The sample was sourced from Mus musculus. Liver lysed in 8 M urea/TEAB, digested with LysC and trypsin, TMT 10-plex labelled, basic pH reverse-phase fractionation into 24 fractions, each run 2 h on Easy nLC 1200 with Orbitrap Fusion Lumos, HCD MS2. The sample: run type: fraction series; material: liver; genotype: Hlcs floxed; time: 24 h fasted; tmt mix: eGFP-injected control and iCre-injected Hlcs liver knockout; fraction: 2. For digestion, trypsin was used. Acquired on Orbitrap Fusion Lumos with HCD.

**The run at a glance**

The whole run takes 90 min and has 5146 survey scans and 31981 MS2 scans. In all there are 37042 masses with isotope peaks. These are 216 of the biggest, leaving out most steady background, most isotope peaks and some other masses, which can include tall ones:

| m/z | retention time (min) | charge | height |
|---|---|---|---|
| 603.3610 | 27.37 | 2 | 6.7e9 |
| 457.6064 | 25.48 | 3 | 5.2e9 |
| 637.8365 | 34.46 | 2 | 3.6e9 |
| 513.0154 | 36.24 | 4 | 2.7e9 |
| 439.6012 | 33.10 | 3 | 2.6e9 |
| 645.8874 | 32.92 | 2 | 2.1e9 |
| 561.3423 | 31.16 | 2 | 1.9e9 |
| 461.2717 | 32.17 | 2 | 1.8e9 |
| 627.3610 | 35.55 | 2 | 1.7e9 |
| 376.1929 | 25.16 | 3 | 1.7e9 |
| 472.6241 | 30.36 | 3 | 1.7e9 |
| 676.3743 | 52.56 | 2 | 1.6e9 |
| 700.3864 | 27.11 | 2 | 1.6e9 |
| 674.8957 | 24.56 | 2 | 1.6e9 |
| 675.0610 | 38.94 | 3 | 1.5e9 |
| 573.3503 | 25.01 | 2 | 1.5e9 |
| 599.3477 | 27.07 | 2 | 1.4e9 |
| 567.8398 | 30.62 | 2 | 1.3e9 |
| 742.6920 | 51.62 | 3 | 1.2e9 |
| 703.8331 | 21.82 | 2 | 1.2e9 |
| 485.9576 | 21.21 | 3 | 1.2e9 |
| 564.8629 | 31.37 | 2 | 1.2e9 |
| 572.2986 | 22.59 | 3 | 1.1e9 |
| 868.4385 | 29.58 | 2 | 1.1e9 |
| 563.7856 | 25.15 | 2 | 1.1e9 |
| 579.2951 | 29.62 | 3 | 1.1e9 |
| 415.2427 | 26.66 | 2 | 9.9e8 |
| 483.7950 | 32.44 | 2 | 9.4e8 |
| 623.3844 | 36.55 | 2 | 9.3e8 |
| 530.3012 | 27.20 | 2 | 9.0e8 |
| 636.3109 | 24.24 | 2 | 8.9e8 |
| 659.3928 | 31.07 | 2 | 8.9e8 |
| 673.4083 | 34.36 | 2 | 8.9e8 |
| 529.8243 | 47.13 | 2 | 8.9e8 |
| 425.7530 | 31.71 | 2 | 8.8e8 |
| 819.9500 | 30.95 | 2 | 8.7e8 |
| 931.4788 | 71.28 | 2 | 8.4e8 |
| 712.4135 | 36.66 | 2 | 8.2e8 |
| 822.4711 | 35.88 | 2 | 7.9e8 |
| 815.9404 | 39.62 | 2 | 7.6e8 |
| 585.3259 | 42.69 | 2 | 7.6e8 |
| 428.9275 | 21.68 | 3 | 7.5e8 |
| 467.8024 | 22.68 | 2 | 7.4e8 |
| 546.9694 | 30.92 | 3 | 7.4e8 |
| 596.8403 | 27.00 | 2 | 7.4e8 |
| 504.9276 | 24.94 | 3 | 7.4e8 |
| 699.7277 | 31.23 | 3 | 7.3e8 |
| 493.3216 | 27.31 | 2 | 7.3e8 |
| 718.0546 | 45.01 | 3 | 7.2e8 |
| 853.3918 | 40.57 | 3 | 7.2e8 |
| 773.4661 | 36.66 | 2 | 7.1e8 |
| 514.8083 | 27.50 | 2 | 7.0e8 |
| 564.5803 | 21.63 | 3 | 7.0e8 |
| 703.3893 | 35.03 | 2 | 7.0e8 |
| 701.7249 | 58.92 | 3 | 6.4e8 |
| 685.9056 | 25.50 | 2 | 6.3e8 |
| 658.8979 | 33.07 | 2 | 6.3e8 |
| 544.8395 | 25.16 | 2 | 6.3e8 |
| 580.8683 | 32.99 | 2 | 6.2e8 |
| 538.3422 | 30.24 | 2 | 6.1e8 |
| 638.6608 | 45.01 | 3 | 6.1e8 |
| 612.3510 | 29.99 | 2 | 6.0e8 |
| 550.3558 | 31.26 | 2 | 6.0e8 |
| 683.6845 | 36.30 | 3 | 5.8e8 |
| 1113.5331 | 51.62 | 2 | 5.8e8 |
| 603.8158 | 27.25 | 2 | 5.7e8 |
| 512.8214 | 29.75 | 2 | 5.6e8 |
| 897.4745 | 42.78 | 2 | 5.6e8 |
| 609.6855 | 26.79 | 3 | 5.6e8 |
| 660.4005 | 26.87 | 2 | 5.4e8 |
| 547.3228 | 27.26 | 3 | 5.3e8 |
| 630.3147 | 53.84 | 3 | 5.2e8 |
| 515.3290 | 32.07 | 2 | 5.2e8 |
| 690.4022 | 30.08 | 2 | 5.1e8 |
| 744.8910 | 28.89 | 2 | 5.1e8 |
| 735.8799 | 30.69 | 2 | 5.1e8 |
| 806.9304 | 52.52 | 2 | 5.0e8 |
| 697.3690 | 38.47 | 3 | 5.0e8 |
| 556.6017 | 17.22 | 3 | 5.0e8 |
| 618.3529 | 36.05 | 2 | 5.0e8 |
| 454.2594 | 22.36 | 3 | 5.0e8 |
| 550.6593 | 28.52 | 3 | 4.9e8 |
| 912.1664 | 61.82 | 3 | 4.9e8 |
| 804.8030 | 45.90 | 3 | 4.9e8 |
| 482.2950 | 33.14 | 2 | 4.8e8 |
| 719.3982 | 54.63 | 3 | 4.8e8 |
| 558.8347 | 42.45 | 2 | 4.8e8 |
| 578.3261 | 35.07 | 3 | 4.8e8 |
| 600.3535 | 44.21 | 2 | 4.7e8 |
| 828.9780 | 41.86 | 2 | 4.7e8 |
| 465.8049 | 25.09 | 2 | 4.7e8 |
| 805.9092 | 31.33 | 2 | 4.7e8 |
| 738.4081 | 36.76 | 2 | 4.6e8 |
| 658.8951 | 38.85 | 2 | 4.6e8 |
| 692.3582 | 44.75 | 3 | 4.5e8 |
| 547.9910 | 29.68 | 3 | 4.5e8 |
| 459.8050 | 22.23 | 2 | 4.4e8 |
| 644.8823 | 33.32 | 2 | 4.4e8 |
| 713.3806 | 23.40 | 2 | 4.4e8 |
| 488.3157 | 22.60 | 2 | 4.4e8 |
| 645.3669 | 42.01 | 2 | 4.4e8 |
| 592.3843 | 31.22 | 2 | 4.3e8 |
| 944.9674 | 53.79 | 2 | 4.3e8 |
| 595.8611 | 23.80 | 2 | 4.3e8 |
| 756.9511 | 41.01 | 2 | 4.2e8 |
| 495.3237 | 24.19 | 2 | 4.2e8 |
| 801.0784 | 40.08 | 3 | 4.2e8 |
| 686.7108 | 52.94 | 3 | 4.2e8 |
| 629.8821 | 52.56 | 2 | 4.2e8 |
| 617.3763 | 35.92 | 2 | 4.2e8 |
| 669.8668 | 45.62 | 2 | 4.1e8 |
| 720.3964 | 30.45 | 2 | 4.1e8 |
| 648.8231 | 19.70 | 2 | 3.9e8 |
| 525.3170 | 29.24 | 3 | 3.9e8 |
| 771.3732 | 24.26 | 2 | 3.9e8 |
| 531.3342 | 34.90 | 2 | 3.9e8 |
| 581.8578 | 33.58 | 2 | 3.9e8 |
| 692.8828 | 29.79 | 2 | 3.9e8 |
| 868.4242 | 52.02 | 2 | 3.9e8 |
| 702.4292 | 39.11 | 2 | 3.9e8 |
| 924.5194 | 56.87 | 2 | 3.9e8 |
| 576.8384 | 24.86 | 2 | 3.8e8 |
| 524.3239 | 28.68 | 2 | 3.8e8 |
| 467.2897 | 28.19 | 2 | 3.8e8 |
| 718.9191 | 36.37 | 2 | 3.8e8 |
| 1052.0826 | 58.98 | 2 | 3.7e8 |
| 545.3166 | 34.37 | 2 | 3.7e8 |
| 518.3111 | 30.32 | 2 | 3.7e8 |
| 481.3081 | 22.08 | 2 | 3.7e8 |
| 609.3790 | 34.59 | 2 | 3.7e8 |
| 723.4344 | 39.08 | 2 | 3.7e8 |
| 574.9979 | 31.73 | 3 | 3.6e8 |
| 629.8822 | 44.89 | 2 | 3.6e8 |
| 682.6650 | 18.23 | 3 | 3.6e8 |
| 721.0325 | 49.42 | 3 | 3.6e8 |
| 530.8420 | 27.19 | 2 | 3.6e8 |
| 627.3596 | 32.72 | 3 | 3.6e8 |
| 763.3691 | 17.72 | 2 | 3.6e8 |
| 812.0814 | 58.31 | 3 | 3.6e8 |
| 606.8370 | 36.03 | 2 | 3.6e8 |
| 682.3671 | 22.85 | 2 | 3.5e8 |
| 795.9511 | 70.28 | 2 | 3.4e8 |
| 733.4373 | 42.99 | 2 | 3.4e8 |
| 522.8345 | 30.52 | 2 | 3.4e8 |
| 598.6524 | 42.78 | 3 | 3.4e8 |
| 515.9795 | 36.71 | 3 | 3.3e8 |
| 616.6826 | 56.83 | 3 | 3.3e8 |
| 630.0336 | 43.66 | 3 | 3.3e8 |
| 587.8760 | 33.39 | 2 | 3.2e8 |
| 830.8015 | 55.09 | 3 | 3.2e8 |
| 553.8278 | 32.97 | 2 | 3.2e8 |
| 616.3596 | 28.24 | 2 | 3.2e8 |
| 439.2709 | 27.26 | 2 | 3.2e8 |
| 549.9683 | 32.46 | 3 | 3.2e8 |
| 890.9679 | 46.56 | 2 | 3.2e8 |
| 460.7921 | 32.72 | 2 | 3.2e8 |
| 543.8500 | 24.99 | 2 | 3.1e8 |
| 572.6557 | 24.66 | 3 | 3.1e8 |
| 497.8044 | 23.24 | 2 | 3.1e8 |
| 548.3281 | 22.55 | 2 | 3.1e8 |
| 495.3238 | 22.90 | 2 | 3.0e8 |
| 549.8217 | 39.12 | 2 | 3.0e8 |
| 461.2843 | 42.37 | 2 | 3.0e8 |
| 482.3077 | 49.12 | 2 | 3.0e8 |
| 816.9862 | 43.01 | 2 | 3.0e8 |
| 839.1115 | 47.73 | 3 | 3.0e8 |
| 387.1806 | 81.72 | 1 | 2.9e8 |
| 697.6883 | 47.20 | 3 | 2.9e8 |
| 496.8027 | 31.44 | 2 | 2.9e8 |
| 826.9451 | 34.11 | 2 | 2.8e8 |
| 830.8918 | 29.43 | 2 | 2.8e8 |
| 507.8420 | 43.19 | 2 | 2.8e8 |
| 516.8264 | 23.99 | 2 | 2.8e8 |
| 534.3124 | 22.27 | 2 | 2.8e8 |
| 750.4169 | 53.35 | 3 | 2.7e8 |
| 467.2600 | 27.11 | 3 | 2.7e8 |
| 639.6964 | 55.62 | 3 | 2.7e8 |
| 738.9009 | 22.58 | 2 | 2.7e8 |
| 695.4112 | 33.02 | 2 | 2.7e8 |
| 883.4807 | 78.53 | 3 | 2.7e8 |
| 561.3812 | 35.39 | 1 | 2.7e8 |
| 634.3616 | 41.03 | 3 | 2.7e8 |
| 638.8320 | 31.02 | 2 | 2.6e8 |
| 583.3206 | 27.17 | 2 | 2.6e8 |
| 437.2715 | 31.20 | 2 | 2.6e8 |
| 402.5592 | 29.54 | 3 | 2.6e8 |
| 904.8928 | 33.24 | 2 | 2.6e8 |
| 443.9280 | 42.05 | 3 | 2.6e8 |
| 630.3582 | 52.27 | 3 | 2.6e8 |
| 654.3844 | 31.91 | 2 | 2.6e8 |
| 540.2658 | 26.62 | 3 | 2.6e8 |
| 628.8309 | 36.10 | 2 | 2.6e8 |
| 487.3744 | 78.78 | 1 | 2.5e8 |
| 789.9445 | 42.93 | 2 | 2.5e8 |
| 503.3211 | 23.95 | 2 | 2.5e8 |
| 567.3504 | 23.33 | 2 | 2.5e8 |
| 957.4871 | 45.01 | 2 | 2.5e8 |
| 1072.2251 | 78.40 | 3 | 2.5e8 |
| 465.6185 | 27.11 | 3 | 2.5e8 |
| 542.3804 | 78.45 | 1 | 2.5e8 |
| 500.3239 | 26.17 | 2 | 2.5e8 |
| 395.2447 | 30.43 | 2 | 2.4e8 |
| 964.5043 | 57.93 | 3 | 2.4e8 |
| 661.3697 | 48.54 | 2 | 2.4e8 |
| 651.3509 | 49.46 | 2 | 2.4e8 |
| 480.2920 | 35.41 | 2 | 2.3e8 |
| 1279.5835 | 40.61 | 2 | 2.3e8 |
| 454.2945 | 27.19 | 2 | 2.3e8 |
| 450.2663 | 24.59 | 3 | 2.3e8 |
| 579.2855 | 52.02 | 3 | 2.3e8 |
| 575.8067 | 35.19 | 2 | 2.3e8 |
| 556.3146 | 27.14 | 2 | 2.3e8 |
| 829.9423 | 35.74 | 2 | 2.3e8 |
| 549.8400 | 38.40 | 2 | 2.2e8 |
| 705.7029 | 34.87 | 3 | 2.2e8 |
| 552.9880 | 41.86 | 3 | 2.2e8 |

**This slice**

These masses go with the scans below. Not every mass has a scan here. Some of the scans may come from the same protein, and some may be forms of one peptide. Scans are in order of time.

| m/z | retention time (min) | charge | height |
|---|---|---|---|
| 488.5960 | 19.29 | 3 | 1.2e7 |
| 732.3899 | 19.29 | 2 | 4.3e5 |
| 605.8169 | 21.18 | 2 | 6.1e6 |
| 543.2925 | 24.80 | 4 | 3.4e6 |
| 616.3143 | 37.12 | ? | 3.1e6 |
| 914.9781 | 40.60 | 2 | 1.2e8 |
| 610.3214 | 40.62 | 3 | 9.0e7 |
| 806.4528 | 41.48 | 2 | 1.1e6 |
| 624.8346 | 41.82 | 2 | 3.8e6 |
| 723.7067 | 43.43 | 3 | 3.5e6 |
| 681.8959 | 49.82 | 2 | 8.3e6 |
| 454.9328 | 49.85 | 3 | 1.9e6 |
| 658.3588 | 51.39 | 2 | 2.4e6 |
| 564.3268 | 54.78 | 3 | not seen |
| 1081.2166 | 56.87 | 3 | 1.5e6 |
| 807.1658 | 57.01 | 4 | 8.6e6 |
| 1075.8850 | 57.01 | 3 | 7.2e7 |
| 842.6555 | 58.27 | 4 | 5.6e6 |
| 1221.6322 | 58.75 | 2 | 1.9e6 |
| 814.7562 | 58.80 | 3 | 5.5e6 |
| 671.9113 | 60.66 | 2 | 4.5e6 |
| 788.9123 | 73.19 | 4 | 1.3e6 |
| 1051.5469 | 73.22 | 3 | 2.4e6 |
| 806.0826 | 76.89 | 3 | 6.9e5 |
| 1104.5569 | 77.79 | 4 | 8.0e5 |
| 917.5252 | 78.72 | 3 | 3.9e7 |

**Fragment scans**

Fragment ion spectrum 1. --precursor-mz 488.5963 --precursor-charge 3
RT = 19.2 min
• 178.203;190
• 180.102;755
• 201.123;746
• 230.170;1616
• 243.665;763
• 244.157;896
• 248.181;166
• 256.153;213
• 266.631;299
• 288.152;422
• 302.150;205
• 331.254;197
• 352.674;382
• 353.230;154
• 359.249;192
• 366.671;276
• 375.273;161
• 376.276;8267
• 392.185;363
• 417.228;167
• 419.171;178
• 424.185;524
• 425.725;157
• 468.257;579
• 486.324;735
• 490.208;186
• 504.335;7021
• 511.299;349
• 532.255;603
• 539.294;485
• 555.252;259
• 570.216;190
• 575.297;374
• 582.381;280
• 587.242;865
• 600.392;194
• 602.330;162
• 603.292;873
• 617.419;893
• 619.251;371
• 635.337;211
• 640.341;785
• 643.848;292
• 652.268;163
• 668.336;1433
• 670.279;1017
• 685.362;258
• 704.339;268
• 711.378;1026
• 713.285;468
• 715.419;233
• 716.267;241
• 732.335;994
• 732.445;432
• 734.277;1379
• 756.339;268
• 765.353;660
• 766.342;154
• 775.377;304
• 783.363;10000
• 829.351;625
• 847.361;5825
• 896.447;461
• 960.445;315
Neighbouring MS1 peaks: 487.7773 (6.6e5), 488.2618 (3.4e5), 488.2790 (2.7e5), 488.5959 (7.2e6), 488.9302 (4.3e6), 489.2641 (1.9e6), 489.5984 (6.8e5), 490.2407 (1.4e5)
Best candidate: LM[Oxidation]RDAEDLQK[TMT6plex]
ID confidence: 0.99
Not ruled out: -
From: Apolipoprotein E (Apoe, P08226)
Assigned peaks:
intact tag	230.170
y2-NH3^2	244.157
b4^2	266.631
b5^2	302.150
b3-CH4SO	353.230
y1-NH3	359.249
b6^2	366.671
y1	376.276
b3	417.228
internal-M[Oxidation]RD	419.171
b7^2	424.185
b4-CH4SO	468.257
y2-H2O	486.324
internal-M[Oxidation]RDA	490.208
y2	504.335
b4	532.255
b5-CH4SO	539.294
a5	575.297
y3-NH3	600.392
y8^2	602.330
b5	603.292
y3	617.419
b6-CH4SO	668.336
a6	704.339
y4-NH3	715.419
b6	732.335
y4	732.445
b7-CH4SO	783.363
b7-H2O	829.351
b7	847.361
b8-CH4SO	896.447
b8	960.445

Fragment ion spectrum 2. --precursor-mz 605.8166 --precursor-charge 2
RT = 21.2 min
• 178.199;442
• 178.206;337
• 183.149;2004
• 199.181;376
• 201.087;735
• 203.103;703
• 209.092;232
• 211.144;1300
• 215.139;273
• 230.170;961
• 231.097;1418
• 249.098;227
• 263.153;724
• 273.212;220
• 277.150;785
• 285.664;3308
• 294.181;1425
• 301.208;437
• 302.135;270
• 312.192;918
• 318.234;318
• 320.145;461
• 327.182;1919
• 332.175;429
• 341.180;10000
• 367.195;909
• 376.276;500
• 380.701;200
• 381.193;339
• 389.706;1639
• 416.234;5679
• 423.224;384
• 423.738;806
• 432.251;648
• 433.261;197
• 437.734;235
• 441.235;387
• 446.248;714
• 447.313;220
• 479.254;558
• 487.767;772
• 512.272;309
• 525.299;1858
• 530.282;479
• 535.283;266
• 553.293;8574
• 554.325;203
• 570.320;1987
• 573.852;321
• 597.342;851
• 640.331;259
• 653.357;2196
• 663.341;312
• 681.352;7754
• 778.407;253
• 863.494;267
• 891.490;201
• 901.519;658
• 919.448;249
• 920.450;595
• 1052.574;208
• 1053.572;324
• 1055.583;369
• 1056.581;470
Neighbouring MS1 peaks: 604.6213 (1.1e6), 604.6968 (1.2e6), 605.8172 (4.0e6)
Best candidate: [TMT6plex]-ADHQPLTEA
ID confidence: 0.98
Not ruled out: -
From: Small ribosomal subunit protein uS2 (Rpsa, P14206)
Assigned peaks:
internal-PL-CO	183.149
y2-H2O	201.087
internal-TE-CO	203.103
internal-PL	211.144
internal-LT	215.139
intact tag	230.170
internal-TE	231.097
a1	273.212
internal-PLT-H2O	294.181
b1	301.208
y3-H2O	302.135
internal-PLT	312.192
y3	320.145
b4-H2O^2	332.175
b4^2	341.180
b5-H2O^2	380.701
b5-NH3^2	381.193
b5^2	389.706
b2	416.234
b6-NH3^2	437.734
internal-PLTE	441.235
b6^2	446.248
b7-H2O^2	487.767
y5-H2O	512.272
a3	525.299
y5	530.282
b3-H2O	535.283
b3	553.293
y6-H2O	640.331
a4	653.357
b4-H2O	663.341
b4	681.352
b5	778.407
a6	863.494
b6	891.490

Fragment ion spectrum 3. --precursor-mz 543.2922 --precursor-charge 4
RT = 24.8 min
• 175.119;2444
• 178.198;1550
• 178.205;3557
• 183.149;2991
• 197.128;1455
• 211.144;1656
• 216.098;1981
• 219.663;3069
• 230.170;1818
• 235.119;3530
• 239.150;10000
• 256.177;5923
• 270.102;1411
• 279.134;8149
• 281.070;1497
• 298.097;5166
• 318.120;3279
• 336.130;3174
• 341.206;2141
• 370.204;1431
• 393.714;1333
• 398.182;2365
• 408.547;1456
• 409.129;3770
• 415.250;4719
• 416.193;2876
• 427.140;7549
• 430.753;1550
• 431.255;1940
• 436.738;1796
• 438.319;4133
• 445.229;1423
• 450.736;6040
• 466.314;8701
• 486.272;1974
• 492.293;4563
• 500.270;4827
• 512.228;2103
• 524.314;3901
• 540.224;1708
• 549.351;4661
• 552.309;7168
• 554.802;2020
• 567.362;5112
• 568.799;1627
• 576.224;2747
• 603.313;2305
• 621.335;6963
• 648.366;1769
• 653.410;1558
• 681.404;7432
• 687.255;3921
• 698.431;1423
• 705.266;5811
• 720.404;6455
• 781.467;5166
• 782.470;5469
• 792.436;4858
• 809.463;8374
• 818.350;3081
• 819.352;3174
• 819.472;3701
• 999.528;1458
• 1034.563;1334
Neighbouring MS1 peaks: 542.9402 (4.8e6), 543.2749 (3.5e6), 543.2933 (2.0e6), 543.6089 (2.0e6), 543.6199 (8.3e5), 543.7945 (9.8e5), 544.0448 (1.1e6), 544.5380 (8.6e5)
Best candidate: [TMT6plex]-ANHPHNVHSQVVEAFVR
ID confidence: 0.99
Not ruled out: -
From: Death domain-containing protein CRADD (Cradd, O88843)
Assigned peaks:
y1	175.119
intact tag	230.170
y2-H2O	256.177
b5^2	393.714
b9^3	408.547
b2	415.250
b6^2	450.736
y4	492.293
b7^2	500.270
a3	524.314
b3	552.309
b8^2	568.799
b9-H2O^2	603.313
y5	621.335
y6	720.404
y7	819.472
b7	999.528
y9	1034.563

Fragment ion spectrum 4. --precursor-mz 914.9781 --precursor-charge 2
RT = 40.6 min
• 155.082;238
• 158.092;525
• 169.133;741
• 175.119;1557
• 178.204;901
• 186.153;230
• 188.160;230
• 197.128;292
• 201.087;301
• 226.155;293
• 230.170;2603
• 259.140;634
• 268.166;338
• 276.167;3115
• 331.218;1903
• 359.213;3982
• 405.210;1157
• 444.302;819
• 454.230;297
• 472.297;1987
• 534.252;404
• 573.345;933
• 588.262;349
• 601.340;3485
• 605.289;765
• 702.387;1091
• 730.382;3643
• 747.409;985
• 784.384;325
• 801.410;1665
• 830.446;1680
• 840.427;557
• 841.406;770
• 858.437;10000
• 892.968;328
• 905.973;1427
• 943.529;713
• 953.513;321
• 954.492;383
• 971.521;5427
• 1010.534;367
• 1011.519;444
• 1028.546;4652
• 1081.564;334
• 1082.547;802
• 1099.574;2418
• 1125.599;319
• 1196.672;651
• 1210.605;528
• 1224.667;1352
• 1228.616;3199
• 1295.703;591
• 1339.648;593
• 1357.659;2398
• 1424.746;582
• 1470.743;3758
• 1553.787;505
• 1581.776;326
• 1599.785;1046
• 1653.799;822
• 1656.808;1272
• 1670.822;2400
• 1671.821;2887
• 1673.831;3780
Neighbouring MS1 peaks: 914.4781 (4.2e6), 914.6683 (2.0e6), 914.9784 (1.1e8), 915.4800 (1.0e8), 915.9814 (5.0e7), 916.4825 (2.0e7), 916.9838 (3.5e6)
Best candidate: [TMT6plex]-ELEEQLGPVAEETR
ID confidence: 0.99
Not ruled out: -
From: Apolipoprotein E (Apoe, P08226)
Assigned peaks:
internal-GP	155.082
y1-NH3	158.092
internal-PV-CO	169.133
y1	175.119
internal-PV	197.128
internal-AE	201.087
intact tag	230.170
y2-NH3	259.140
internal-LGP	268.166
y2	276.167
a1	331.218
b1	359.213
y3	405.210
a2	444.302
b2	472.297
y4	534.252
a3	573.345
y5-NH3	588.262
b3	601.340
y5	605.289
a4	702.387
b4	730.382
y7-NH3	784.384
y7	801.410
a5	830.446
b5-H2O	840.427
b5	858.437
p-H2O^2	905.973
a6	943.529
b6-H2O	953.513
b6-NH3	954.492
b6	971.521
b7-H2O	1010.534
b7-NH3	1011.519
b7	1028.546
y10-H2O	1081.564
y10-NH3	1082.547
y10	1099.574
b8	1125.599
a9	1196.672
y11-H2O	1210.605
b9	1224.667
y11	1228.616
b10	1295.703
y12-H2O	1339.648
y12	1357.659
b11	1424.746
y13	1470.743
b12	1553.787

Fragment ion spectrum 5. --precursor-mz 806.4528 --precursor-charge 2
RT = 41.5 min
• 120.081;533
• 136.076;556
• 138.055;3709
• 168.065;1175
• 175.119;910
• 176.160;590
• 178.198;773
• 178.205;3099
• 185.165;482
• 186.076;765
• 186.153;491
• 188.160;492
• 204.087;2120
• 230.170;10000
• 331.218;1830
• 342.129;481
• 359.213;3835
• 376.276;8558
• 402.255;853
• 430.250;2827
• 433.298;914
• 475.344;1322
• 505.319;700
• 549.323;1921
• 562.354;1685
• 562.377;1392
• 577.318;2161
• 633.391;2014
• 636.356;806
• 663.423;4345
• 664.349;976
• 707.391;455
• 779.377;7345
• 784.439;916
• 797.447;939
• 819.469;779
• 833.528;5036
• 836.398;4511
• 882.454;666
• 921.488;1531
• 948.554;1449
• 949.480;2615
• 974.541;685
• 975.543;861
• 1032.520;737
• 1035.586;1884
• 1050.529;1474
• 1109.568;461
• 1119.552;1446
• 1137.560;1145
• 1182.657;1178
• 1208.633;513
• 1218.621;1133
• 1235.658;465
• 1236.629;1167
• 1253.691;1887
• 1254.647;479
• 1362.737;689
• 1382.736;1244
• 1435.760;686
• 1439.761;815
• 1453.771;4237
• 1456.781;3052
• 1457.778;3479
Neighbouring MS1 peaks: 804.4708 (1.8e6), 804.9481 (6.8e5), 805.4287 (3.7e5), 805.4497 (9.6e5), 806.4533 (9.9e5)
Best candidate: [TMT6plex]-EAFSDGITSVK[TMT6plex]
ID confidence: 0.99
Not ruled out: -
From: Asparagine synthetase [glutamine-hydrolyzing] (Asns, Q61024)
Assigned peaks:
imm(F)	120.081
intact tag	230.170
a1	331.218
b1	359.213
y1	376.276
a2	402.255
b2	430.250
y2	475.344
a3	549.323
y3	562.377
b3	577.318
a4	636.356
y4	663.423
b4	664.349
b5	779.377
p-H2O^2	797.447
y6	833.528
b6	836.398
a7	921.488
y7	948.554
b7	949.480
b8-H2O	1032.520
y8	1035.586
b8	1050.529
a9	1109.568
b9-H2O	1119.552
b9	1137.560
y9	1182.657
a10	1208.633
b10-H2O	1218.621
b10	1236.629
y10	1253.691

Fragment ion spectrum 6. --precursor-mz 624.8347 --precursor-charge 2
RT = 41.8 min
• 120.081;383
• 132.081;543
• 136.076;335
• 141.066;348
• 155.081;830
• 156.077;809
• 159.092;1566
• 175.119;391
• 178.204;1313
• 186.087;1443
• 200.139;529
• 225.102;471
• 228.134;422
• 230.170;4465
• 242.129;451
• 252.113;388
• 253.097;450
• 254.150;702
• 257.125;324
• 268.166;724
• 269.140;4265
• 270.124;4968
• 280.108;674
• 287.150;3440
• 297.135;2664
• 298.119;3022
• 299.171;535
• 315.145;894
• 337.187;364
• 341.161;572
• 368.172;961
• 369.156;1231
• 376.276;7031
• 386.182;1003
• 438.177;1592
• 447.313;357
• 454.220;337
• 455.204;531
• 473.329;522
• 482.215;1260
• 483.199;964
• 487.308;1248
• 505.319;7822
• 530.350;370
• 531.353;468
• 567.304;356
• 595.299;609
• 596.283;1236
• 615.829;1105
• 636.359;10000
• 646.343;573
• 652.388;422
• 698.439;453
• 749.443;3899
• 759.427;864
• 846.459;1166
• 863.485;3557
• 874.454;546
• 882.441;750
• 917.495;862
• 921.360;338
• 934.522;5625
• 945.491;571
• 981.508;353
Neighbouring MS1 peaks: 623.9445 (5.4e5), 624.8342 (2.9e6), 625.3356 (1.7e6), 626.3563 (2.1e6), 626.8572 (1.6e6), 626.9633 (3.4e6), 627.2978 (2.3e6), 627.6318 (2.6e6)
Best candidate: QWANLMEK[TMT6plex]
ID confidence: 0.99
Not ruled out: -
From: Apolipoprotein E (Apoe, P08226)
Assigned peaks:
imm(W)	159.092
internal-AN	186.087
internal-NL-CO	200.139
internal-NL	228.134
intact tag	230.170
a2	287.150
b2-H2O	297.135
b2-NH3	298.119
internal-ANL	299.171
b2	315.145
b3-H2O	368.172
b3-NH3	369.156
y1	376.276
b3	386.182
b4-H2O	482.215
b4-NH3	483.199
y2-H2O	487.308
y2	505.319
b5-H2O	595.299
b5-NH3	596.283
p-H2O^2	615.829
y3	636.359
y4	749.443
y5-NH3	846.459
y5	863.485
y6-NH3	917.495
y6	934.522

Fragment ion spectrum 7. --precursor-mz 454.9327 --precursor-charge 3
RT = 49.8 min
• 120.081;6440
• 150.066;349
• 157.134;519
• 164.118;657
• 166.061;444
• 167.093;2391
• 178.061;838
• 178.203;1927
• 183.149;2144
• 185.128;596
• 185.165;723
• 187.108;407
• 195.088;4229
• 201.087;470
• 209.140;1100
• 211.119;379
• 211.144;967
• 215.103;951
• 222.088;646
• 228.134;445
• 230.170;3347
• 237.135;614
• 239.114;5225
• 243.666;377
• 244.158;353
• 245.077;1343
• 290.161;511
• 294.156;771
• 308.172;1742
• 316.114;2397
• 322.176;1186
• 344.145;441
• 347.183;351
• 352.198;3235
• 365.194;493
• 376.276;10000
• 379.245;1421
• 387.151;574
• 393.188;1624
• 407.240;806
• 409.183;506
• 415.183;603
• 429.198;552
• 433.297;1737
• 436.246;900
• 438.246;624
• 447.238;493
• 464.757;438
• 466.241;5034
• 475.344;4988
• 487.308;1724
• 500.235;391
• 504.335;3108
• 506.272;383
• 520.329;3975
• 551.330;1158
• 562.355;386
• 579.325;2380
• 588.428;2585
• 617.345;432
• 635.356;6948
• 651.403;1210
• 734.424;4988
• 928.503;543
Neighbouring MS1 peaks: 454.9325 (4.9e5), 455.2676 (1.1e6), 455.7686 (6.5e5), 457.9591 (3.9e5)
Best candidate: VDEAIALFQK[TMT6plex]
ID confidence: 0.99
Not ruled out: -
From: Valine--tRNA ligase (Vars1, Q9Z1Q9)
Assigned peaks:
imm(F)	120.081
a2	187.108
b2	215.103
intact tag	230.170
y2-NH3^2	244.158
internal-DEA	316.114
b3	344.145
y1	376.276
b4	415.183
internal-DEAI	429.198
y2-NH3	487.308
y2	504.335
y3	651.403

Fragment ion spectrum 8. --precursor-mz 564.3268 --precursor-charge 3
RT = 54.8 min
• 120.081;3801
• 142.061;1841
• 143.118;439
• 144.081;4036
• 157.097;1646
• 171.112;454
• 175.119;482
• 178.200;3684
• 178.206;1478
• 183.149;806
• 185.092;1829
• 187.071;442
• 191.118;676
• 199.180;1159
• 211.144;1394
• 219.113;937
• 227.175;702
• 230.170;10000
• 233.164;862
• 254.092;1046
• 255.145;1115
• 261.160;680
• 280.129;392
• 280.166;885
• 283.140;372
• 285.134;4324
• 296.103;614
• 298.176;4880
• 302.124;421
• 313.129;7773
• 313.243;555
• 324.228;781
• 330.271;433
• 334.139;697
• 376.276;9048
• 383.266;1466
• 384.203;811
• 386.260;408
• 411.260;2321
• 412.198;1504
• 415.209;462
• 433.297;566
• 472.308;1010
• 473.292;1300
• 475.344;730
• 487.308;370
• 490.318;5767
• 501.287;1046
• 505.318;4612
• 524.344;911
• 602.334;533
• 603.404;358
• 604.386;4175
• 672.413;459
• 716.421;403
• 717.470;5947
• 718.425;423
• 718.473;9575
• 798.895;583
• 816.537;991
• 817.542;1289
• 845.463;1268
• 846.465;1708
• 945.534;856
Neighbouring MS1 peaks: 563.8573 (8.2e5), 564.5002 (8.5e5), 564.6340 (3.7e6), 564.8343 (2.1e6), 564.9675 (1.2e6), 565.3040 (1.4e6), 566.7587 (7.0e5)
Best candidate: unidentified

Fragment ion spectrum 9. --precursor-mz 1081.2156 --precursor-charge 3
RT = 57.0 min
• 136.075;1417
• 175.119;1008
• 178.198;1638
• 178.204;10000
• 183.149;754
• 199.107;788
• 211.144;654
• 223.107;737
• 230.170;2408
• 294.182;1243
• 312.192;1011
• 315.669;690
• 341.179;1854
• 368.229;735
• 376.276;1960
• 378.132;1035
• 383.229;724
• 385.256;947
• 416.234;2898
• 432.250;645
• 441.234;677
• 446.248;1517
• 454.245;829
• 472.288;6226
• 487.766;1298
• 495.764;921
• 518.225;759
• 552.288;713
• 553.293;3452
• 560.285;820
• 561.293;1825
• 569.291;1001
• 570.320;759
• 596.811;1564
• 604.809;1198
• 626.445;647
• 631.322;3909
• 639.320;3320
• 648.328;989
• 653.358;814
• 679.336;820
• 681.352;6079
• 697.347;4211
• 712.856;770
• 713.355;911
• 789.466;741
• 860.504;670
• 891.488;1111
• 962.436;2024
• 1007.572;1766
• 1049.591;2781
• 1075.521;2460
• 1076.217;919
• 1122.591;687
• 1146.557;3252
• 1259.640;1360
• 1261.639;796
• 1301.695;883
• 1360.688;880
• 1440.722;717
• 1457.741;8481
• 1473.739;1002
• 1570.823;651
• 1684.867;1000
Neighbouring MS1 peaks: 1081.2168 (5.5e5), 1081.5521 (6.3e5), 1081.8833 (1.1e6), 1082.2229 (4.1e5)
Best candidate: none found

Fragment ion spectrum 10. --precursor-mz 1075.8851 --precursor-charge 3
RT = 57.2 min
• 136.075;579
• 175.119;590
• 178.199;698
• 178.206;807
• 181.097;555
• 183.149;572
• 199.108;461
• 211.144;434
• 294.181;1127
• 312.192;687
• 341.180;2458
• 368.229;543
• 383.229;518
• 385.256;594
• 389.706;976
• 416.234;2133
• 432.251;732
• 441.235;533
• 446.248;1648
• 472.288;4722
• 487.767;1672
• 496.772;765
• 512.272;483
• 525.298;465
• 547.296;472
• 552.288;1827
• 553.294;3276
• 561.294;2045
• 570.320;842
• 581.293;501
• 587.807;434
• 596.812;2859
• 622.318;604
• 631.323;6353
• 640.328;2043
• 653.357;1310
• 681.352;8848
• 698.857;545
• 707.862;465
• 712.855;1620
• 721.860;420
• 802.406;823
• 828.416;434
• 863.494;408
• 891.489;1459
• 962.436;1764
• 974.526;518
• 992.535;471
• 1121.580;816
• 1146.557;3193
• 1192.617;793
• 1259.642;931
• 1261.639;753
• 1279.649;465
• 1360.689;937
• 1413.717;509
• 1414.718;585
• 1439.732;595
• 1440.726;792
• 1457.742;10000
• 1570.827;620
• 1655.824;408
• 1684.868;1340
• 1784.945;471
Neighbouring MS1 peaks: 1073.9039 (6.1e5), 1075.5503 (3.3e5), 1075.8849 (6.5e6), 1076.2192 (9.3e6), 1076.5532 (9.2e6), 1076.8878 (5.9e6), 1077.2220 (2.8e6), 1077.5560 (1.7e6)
Against scan 2, this peptide measures about 2015.01 Da heavier. Shared peaks include scan 2's b2, b3, b4, b4^2, b5^2, b6 and b6^2.
Best candidate: [TMT6plex]-ADHQPLTEASYVNLPTIALC[Carbamidomethyl]NTDSPLR
ID confidence: 0.99
Not ruled out: -
From: Small ribosomal subunit protein uS2 (Rpsa, P14206)
Assigned peaks:
imm(Y)	136.075
y1	175.119
internal-PT-H2O	181.097
internal-PL-CO	183.149
internal-PT	199.108
internal-PL	211.144
internal-PLT-H2O	294.181
internal-PLT	312.192
b4^2	341.180
y3-NH3	368.229
internal-PTIA	383.229
y3	385.256
b5^2	389.706
b2	416.234
internal-PLTE	441.235
b6^2	446.248
y4	472.288
b7-H2O^2	487.767
b7^2	496.772
internal-PLTEA	512.272
a3	525.298
b8-H2O^2	552.288
b3	553.294
b8^2	561.294
b9-H2O^2	587.807
b9^2	596.812
b10-H2O^2	631.323
b10^2	640.328
a4	653.357
b4	681.352
b11-H2O^2	712.855
b11^2	721.860
y7	802.406
b13^2	828.416
a6	863.494
b6	891.489
y8	962.436
b7-H2O	974.526
b7	992.535
b8	1121.580
y10	1146.557
b9	1192.617
y11	1259.642
b10-H2O	1261.639
b10	1279.649
y12	1360.689
y13-H2O	1439.732
y13-NH3	1440.726
y13	1457.742
y14	1570.827
b13	1655.824
y15	1684.868

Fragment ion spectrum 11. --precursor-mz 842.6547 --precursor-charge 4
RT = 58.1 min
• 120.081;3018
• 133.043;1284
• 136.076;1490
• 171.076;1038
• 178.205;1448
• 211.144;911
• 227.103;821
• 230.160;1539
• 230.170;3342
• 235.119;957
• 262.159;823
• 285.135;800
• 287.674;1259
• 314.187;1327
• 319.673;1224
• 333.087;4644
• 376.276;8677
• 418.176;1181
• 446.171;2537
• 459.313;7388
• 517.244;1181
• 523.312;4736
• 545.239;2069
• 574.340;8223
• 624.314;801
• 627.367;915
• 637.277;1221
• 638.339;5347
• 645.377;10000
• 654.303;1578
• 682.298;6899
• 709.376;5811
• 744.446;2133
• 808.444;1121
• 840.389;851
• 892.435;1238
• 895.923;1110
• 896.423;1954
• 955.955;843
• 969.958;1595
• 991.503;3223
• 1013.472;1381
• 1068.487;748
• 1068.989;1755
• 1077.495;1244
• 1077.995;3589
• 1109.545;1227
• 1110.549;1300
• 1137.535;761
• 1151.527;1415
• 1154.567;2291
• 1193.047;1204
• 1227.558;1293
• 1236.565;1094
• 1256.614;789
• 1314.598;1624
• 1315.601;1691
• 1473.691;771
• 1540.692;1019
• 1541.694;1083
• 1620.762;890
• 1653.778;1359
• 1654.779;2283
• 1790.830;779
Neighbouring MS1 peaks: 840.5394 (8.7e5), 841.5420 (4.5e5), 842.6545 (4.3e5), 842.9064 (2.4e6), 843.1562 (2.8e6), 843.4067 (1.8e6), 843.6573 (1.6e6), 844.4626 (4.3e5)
Best candidate: C[Carbamidomethyl]GDLVHPLVYC[Carbamidomethyl]PELHFSEFTSAVADM[Oxidation]K[TMT6plex]
ID confidence: 0.99
Not ruled out: -
From: Probable aminopeptidase NPEPL1 (Npepl1, Q6NSR8)
Assigned peaks:
imm(F)	120.081
a1	133.043
imm(Y)	136.076
internal-PL	211.144
internal-PE	227.103
y2-CH4SO^2	230.160
intact tag	230.170
internal-HP	235.119
y2^2	262.159
internal-HF	285.135
y3-CH4SO^2	287.674
y3^2	319.673
b3	333.087
y1	376.276
a4	418.176
b4	446.171
y2-CH4SO	459.313
a5	517.244
y2	523.312
b5	545.239
y3-CH4SO	574.340
internal-PELHF	624.314
y3	638.339
y4-CH4SO	645.377
a6	654.303
b6	682.298
y4	709.376
y5-CH4SO	744.446
y5	808.444
b8	892.435
b15^2	895.923
b15^2 iso1	896.423
b9	991.503
b18-H2O^2	1068.487
b18-H2O^2 iso1	1068.989
b18^2	1077.495
b10	1154.567
b11	1314.598
b11 iso1	1315.601
b13	1540.692
b13 iso1	1541.694
b14	1653.778
b14 iso1	1654.779
b15	1790.830

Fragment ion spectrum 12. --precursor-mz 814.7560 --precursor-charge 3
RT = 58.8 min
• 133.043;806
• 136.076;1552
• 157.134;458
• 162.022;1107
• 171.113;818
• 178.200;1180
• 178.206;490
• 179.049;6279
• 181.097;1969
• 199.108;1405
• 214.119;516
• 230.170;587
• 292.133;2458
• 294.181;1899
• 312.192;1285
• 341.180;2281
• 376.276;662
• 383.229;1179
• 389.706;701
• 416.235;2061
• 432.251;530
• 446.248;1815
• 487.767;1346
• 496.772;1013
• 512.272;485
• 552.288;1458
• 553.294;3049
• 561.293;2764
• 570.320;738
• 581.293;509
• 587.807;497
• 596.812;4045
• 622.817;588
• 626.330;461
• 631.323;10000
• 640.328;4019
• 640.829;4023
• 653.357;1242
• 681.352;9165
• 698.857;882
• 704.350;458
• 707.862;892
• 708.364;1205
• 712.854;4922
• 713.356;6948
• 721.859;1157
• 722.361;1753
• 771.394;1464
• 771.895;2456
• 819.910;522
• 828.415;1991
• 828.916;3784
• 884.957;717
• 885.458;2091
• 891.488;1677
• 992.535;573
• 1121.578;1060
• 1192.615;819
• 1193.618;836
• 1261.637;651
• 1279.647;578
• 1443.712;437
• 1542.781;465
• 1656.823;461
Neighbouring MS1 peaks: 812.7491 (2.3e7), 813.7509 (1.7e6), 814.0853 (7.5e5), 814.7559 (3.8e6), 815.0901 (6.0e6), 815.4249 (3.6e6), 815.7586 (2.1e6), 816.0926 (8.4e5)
Against scan 10, the neutral mass is about 783.39 Da lighter. Shared peaks include scan 10's b8, b8^2, b9, b9^2, b10, b10^2, b11^2 and b13^2. Moved by the same mass: that scan's y8 to 179.049 (y1 here).
Best candidate: [TMT6plex]-ADHQPLTEASYVNLPTIALC[Carbamidomethyl]
ID confidence: 0.99
Not ruled out: -
From: Small ribosomal subunit protein uS2 (Rpsa, P14206)
Assigned peaks:
imm(C(cam))	133.043
imm(Y)	136.076
internal-PT-CO	171.113
y1	179.049
internal-PT-H2O	181.097
internal-PT	199.108
internal-VN	214.119
intact tag	230.170
y2	292.133
internal-PLT-H2O	294.181
internal-PLT	312.192
b4^2	341.180
internal-PTIA	383.229
b5^2	389.706
b2	416.235
b6^2	446.248
b7-H2O^2	487.767
b7^2	496.772
internal-PLTEA	512.272
b8-H2O^2	552.288
b3	553.294
b8^2	561.293
b9-H2O^2	587.807
b9^2	596.812
b10-H2O^2	631.323
b10^2	640.328
b10^2 iso1	640.829
a4	653.357
b4	681.352
b11-H2O^2	712.854
b11-H2O^2 iso1	713.356
b11^2	721.859
b11^2 iso1	722.361
b12^2	771.394
b12^2 iso1	771.895
b13^2	828.415
b13^2 iso1	828.916
b14^2	884.957
b6	891.488
b7	992.535
b8	1121.578
b9	1192.615
b9 iso1	1193.618
b10-H2O	1261.637
b10	1279.647

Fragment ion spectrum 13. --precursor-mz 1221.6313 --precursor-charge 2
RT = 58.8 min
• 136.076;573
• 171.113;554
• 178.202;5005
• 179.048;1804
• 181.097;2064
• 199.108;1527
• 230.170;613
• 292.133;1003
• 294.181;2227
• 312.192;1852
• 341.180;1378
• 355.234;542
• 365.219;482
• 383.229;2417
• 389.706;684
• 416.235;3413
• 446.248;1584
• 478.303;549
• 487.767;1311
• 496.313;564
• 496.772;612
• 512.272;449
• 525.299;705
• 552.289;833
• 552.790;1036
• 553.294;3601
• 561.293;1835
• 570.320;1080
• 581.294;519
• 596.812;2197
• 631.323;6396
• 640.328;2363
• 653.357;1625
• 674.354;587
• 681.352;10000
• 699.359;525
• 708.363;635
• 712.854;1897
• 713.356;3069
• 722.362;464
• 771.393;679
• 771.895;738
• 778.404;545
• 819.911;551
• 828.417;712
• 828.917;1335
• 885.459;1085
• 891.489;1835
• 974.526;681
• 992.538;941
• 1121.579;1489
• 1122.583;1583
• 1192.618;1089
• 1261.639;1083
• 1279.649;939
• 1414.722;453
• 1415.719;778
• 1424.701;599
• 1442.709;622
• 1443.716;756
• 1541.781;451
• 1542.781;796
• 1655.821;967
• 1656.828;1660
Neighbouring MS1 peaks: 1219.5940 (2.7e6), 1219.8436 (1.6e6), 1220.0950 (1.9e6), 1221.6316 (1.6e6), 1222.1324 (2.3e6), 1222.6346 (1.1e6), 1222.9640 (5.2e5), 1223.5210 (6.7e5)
Same neutral mass as scan 12, at another charge and at about the same time. Shared peaks include scan 12's b8, b9, b10, b10^2, b12^2, b13^2, y1 and y2.
Best candidate: [TMT6plex]-ADHQPLTEASYVNLPTIALC[Carbamidomethyl]
ID confidence: 0.99
Not ruled out: -
From: Small ribosomal subunit protein uS2 (Rpsa, P14206)
Assigned peaks:
imm(Y)	136.076
internal-PT-CO	171.113
y1	179.048
internal-PT-H2O	181.097
internal-PT	199.108
intact tag	230.170
y2	292.133
internal-PLT-H2O	294.181
internal-PLT	312.192
internal-PTIA	383.229
b2	416.235
internal-PTIAL	496.313
internal-PLTEA	512.272
a3	525.299
b3	553.294
b10-H2O^2	631.323
b10^2	640.328
a4	653.357
y6	674.354
b4	681.352
b11-H2O^2	712.854
b11-H2O^2 iso1	713.356
b12^2	771.393
b12^2 iso1	771.895
b5	778.404
b13^2	828.417
b13^2 iso1	828.917
b6	891.489
b7-H2O	974.526
b7	992.538
b8	1121.579
b8 iso1	1122.583
b9	1192.618
b10-H2O	1261.639
b10	1279.649
a11	1414.722
a11 iso1	1415.719
b11-H2O	1424.701
b11	1442.709
b11 iso1	1443.716
b12	1541.781
b12 iso1	1542.781
b13	1655.821
b13 iso1	1656.828

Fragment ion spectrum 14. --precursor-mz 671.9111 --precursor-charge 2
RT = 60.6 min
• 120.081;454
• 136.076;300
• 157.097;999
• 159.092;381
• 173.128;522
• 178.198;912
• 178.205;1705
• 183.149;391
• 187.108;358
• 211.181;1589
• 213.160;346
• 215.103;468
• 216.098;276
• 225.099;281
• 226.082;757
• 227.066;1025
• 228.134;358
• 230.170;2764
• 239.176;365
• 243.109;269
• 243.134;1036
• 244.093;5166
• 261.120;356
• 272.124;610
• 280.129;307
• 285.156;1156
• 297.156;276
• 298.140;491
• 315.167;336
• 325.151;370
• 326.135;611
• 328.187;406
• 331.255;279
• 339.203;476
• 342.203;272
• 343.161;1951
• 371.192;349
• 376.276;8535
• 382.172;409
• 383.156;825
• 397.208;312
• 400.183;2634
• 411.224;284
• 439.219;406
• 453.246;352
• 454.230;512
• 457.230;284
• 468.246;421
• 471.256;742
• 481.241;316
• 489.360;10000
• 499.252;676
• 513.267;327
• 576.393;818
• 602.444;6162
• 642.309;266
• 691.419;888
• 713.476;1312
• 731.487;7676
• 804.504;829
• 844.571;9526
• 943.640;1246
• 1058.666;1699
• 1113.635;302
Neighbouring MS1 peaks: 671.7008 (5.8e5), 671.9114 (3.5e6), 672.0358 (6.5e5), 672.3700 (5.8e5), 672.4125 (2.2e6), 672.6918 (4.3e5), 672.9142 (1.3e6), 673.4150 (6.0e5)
Best candidate: GVQDVLEILK[TMT6plex]
ID confidence: 0.99
Not ruled out: -
From: 2-Hydroxyacid oxidase 1 (Hao1, Q9WU19)
Assigned peaks:
b2	157.097
internal-DV-CO	187.108
internal-VL	213.160
internal-DV	215.103
internal-QD-CO	216.098
internal-VQ	228.134
intact tag	230.170
internal-LE	243.134
internal-QD	244.093
b3	285.156
internal-DVL	328.187
internal-VLE	342.203
internal-VQD	343.161
y1	376.276
b4-H2O	382.172
b4-NH3	383.156
b4	400.183
internal-DVLE	457.230
a5	471.256
b5-H2O	481.241
y2	489.360
b5	499.252
y3	602.444
y4-H2O	713.476
y4	731.487
y5	844.571
y6	943.640
y7	1058.666

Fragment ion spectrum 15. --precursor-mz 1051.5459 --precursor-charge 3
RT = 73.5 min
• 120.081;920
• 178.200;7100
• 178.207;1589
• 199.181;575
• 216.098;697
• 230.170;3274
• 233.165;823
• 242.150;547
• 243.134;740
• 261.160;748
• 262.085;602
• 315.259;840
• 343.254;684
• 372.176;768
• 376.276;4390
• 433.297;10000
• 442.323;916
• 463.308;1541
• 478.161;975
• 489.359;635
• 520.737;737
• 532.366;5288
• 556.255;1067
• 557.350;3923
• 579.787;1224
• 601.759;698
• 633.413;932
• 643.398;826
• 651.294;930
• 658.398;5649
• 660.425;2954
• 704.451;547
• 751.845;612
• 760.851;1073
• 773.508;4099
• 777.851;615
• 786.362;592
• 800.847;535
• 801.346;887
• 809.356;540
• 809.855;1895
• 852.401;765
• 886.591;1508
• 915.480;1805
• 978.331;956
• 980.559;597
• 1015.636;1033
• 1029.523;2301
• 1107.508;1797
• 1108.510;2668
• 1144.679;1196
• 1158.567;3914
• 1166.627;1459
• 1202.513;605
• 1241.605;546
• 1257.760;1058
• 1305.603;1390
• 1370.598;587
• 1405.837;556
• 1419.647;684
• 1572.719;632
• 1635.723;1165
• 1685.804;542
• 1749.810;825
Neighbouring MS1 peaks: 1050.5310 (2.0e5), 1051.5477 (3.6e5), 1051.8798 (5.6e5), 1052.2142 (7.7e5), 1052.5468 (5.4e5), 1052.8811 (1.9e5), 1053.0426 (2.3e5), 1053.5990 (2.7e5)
Best candidate: [TMT6plex]-IVDTPC[Carbamidomethyl]NEM[Oxidation]NTDIFLEEIIQVGK[TMT6plex]
ID confidence: 0.99
Not ruled out: -
From: Probable aminopeptidase NPEPL1 (Npepl1, Q6NSR8)
Assigned peaks:
imm(F)	120.081
internal-NT	216.098
intact tag	230.170
internal-IF-CO	233.165
internal-IQ	242.150
internal-LE	243.134
internal-IF	261.160
internal-M[Oxidation]N	262.085
a1	315.259
b1	343.254
internal-LEE	372.176
y1	376.276
y2	433.297
b2	442.323
internal-M[Oxidation]NTD	478.161
y3	532.366
b3	557.350
y4-NH3	643.398
b4	658.398
y4	660.425
y5	773.508
y6	886.591
b6	915.480
y7	1015.636
b7	1029.523
y8	1144.679
b8	1158.567
b9-CH4SO	1241.605
y9	1257.760
b9	1305.603
b10	1419.647
b12	1635.723

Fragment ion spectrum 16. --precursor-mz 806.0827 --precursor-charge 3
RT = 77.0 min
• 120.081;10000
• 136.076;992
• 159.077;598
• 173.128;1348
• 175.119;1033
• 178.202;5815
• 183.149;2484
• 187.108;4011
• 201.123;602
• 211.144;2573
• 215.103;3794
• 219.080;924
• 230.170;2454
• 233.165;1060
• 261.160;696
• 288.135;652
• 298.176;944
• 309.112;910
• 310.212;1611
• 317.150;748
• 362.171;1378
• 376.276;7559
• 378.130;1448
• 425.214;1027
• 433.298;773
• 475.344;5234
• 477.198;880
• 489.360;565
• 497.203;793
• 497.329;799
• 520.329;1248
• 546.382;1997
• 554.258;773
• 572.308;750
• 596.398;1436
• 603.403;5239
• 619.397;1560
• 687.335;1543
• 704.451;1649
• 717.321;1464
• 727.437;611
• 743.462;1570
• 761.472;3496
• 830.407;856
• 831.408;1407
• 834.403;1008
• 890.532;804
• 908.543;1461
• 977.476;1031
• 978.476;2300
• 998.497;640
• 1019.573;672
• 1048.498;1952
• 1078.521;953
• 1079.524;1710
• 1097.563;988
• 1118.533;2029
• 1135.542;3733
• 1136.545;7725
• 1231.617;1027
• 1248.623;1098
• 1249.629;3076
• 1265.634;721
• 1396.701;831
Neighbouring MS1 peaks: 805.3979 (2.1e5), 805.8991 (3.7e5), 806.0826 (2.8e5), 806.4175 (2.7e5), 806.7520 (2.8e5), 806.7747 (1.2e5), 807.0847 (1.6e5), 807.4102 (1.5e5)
Best candidate: SLPIVFDDFVDMEFGTGAVK[TMT6plex]
ID confidence: 0.99
Not ruled out: -
From: Valine--tRNA ligase (Vars1, Q9Z1Q9)
Assigned peaks:
imm(F)	120.081
a2	173.128
b2	201.123
intact tag	230.170
b3	298.176
internal-PIV	310.212
internal-VFD	362.171
y1	376.276
internal-FDD	378.130
y2	475.344
internal-VFDD	477.198
y3	546.382
internal-PIVFD	572.308
y4	603.403
internal-PIVFDD	687.335
y5	704.451
y6-H2O	743.462
y6	761.472
y7-H2O	890.532
y7	908.543
y8-H2O	1019.573
b11	1248.623
y10-H2O	1265.634

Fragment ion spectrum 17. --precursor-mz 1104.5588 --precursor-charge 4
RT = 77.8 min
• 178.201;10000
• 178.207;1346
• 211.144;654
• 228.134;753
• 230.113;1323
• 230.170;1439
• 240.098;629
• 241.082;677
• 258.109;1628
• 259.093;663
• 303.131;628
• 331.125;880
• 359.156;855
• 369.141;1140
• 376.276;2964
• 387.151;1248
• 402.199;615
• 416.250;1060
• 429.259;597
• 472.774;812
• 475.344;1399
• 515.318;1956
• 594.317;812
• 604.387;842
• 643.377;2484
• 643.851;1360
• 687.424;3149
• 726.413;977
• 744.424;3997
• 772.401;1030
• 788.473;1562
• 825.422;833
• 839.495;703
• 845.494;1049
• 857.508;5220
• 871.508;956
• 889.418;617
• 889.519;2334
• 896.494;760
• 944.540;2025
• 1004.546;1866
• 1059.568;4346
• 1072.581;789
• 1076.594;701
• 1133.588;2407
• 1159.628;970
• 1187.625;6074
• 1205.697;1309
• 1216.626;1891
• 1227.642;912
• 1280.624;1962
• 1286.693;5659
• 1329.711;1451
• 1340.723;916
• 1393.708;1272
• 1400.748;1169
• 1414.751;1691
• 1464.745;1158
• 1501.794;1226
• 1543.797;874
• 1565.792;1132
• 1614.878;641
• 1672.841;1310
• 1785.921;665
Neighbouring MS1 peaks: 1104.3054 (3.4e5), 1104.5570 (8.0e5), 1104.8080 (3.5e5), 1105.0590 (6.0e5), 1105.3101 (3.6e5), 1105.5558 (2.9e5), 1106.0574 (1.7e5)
Best candidate: [TMT6plex]-WVQTLSDQVQEELQSSQVTQELTALM[Oxidation]EDTM[Oxidation]TEVK[TMT6plex]
ID confidence: 0.90
Not ruled out: -
From: Apolipoprotein E (Apoe, P08226)
Assigned peaks:
internal-VQ	228.134
internal-QT	230.113
intact tag	230.170
internal-QE-H2O	240.098
internal-EE-H2O	241.082
internal-QE	258.109
internal-EE	259.093
internal-QSS	303.131
internal-SDQ	331.125
internal-TQE	359.156
internal-QEE-H2O	369.141
y1	376.276
internal-QEE	387.151
internal-SSQV	402.199
b1	416.250
y2	475.344
b2	515.318
y3	604.387
b3	643.377
y4-H2O	687.424
b4-H2O	726.413
b4	744.424
y5-CH4SO	788.473
b5-H2O	839.495
b5	857.508
y6-CH4SO	889.519
b6	944.540
y7-CH4SO	1004.546
b7	1059.568
y8-CH4SO	1133.588
a8	1159.628
b8	1187.625
y9-CH4SO	1280.624
b9	1286.693
y10-CH4SO	1393.708
b10	1414.751
y11-CH4SO	1464.745
b11	1543.797
y12-CH4SO	1565.792
b12	1672.841
b13	1785.921

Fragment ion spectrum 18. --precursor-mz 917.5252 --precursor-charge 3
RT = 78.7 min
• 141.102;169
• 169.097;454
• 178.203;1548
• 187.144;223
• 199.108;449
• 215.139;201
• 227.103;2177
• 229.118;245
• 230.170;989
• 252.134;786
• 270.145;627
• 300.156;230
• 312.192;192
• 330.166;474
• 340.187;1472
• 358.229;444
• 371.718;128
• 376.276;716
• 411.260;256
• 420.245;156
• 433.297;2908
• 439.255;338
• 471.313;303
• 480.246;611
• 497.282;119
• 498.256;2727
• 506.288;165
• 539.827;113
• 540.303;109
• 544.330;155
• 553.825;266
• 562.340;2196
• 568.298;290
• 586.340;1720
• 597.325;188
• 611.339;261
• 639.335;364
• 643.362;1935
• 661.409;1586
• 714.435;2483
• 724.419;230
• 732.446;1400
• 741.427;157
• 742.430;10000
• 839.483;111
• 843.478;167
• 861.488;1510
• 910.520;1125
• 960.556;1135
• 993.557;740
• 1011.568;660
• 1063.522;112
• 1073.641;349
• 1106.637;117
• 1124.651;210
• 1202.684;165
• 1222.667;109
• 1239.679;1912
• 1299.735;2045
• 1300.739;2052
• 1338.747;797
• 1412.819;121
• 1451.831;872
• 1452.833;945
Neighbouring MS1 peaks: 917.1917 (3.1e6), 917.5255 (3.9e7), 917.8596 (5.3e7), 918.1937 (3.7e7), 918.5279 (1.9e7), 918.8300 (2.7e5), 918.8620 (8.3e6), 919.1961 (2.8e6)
Best candidate: [TMT6plex]-QLDGVPATIDVLPEIVEAVEGK[TMT6plex]
ID confidence: 0.99
Not ruled out: -
From: 2-Hydroxyacid oxidase 1 (Hao1, Q9WU19)
Assigned peaks:
internal-PA-CO	141.102
internal-PA	169.097
internal-TI-CO	187.144
internal-PE-CO	199.108
internal-TI	215.139
internal-PE	227.103
internal-LD	229.118
intact tag	230.170
internal-PAT-H2O	252.134
internal-PAT	270.145
internal-VEA	300.156
internal-TID	330.166
internal-LPE	340.187
b1	358.229
y1	376.276
y2	433.297
internal-VLPE	439.255
b2	471.313
internal-PATID	498.256
y3-H2O	544.330
y3	562.340
internal-PEIVE	568.298
b3	586.340
internal-PATIDV	597.325
internal-PEIVEA	639.335
b4	643.362
y4	661.409
y5-H2O	714.435
b5-H2O	724.419
y5	732.446
b5	742.430
b6	839.483
y6-H2O	843.478
y6	861.488
b7	910.520
y7	960.556
b8-H2O	993.557
b8	1011.568
y8	1073.641
b9-H2O	1106.637
b9	1124.651
y9	1202.684
b10	1239.679
y10	1299.735
y10 iso1	1300.739
b11	1338.747
y11	1412.819
b12	1451.831
b12 iso1	1452.833

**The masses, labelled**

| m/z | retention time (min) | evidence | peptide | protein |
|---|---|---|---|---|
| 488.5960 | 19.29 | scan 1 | LM[Oxidation]RDAEDLQK[TMT6plex] | Apoe |
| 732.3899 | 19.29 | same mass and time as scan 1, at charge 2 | LM[Oxidation]RDAEDLQK[TMT6plex] | Apoe |
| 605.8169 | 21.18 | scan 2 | [TMT6plex]-ADHQPLTEA | Rpsa |
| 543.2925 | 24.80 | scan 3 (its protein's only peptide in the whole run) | [TMT6plex]-ANHPHNVHSQVVEAFVR | Cradd (rests on one peptide) |
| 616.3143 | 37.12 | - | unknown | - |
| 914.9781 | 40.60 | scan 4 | [TMT6plex]-ELEEQLGPVAEETR | Apoe |
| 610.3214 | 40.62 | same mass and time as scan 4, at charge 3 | [TMT6plex]-ELEEQLGPVAEETR | Apoe |
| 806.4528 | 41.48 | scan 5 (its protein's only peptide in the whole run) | [TMT6plex]-EAFSDGITSVK[TMT6plex] | Asns (rests on one peptide) |
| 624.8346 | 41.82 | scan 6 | QWANLMEK[TMT6plex] | Apoe |
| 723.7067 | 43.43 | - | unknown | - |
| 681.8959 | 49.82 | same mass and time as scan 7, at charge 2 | VDEAIALFQK[TMT6plex] | Vars1 |
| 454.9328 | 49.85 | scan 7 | VDEAIALFQK[TMT6plex] | Vars1 |
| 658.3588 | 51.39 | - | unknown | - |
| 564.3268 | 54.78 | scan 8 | unknown | - |
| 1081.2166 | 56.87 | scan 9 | unknown | - |
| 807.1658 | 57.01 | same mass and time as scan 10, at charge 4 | [TMT6plex]-ADHQPLTEASYVNLPTIALC[Carbamidomethyl]NTDSPLR | Rpsa |
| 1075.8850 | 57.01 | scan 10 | [TMT6plex]-ADHQPLTEASYVNLPTIALC[Carbamidomethyl]NTDSPLR | Rpsa |
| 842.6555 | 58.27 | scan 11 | C[Carbamidomethyl]GDLVHPLVYC[Carbamidomethyl]PELHFSEFTSAVADM[Oxidation]K[TMT6plex] | Npepl1 |
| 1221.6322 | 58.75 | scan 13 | [TMT6plex]-ADHQPLTEASYVNLPTIALC[Carbamidomethyl] | Rpsa |
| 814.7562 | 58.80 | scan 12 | [TMT6plex]-ADHQPLTEASYVNLPTIALC[Carbamidomethyl] | Rpsa |
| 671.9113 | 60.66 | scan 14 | GVQDVLEILK[TMT6plex] | Hao1 |
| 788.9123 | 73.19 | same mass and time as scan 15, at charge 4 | [TMT6plex]-IVDTPC[Carbamidomethyl]NEM[Oxidation]NTDIFLEEIIQVGK[TMT6plex] | Npepl1 |
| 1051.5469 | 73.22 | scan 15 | [TMT6plex]-IVDTPC[Carbamidomethyl]NEM[Oxidation]NTDIFLEEIIQVGK[TMT6plex] | Npepl1 |
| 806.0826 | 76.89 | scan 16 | SLPIVFDDFVDMEFGTGAVK[TMT6plex] | Vars1 |
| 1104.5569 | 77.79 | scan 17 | [TMT6plex]-WVQTLSDQVQEELQSSQVTQELTALM[Oxidation]EDTM[Oxidation]TEVK[TMT6plex] | Apoe |
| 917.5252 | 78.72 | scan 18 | [TMT6plex]-QLDGVPATIDVLPEIVEAVEGK[TMT6plex] | Hao1 |

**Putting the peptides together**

- Scans 1, 4, 6 and 17: 4 peptides of Apolipoprotein E (Apoe, P08226). These scans cover residues 49-82, 87-100, 158-167 and 285-292 of its 311 residues.
- Scans 2, 10, 12 and 13: 3 peptides of Small ribosomal subunit protein uS2 (Rpsa, P14206). These scans cover residues 129-155 of its 295 residues.
- Scans 7 and 16: 2 peptides of Valine--tRNA ligase (Vars1, Q9Z1Q9). These scans cover residues 571-590 and 1252-1261 of its 1263 residues.
- Scans 11 and 15: 2 peptides of Probable aminopeptidase NPEPL1 (Npepl1, Q6NSR8). These scans cover residues 184-206 and 404-430 of its 524 residues.
- Scans 14 and 18: 2 peptides of 2-Hydroxyacid oxidase 1 (Hao1, Q9WU19). These scans cover residues 264-285 and 328-337 of its 370 residues.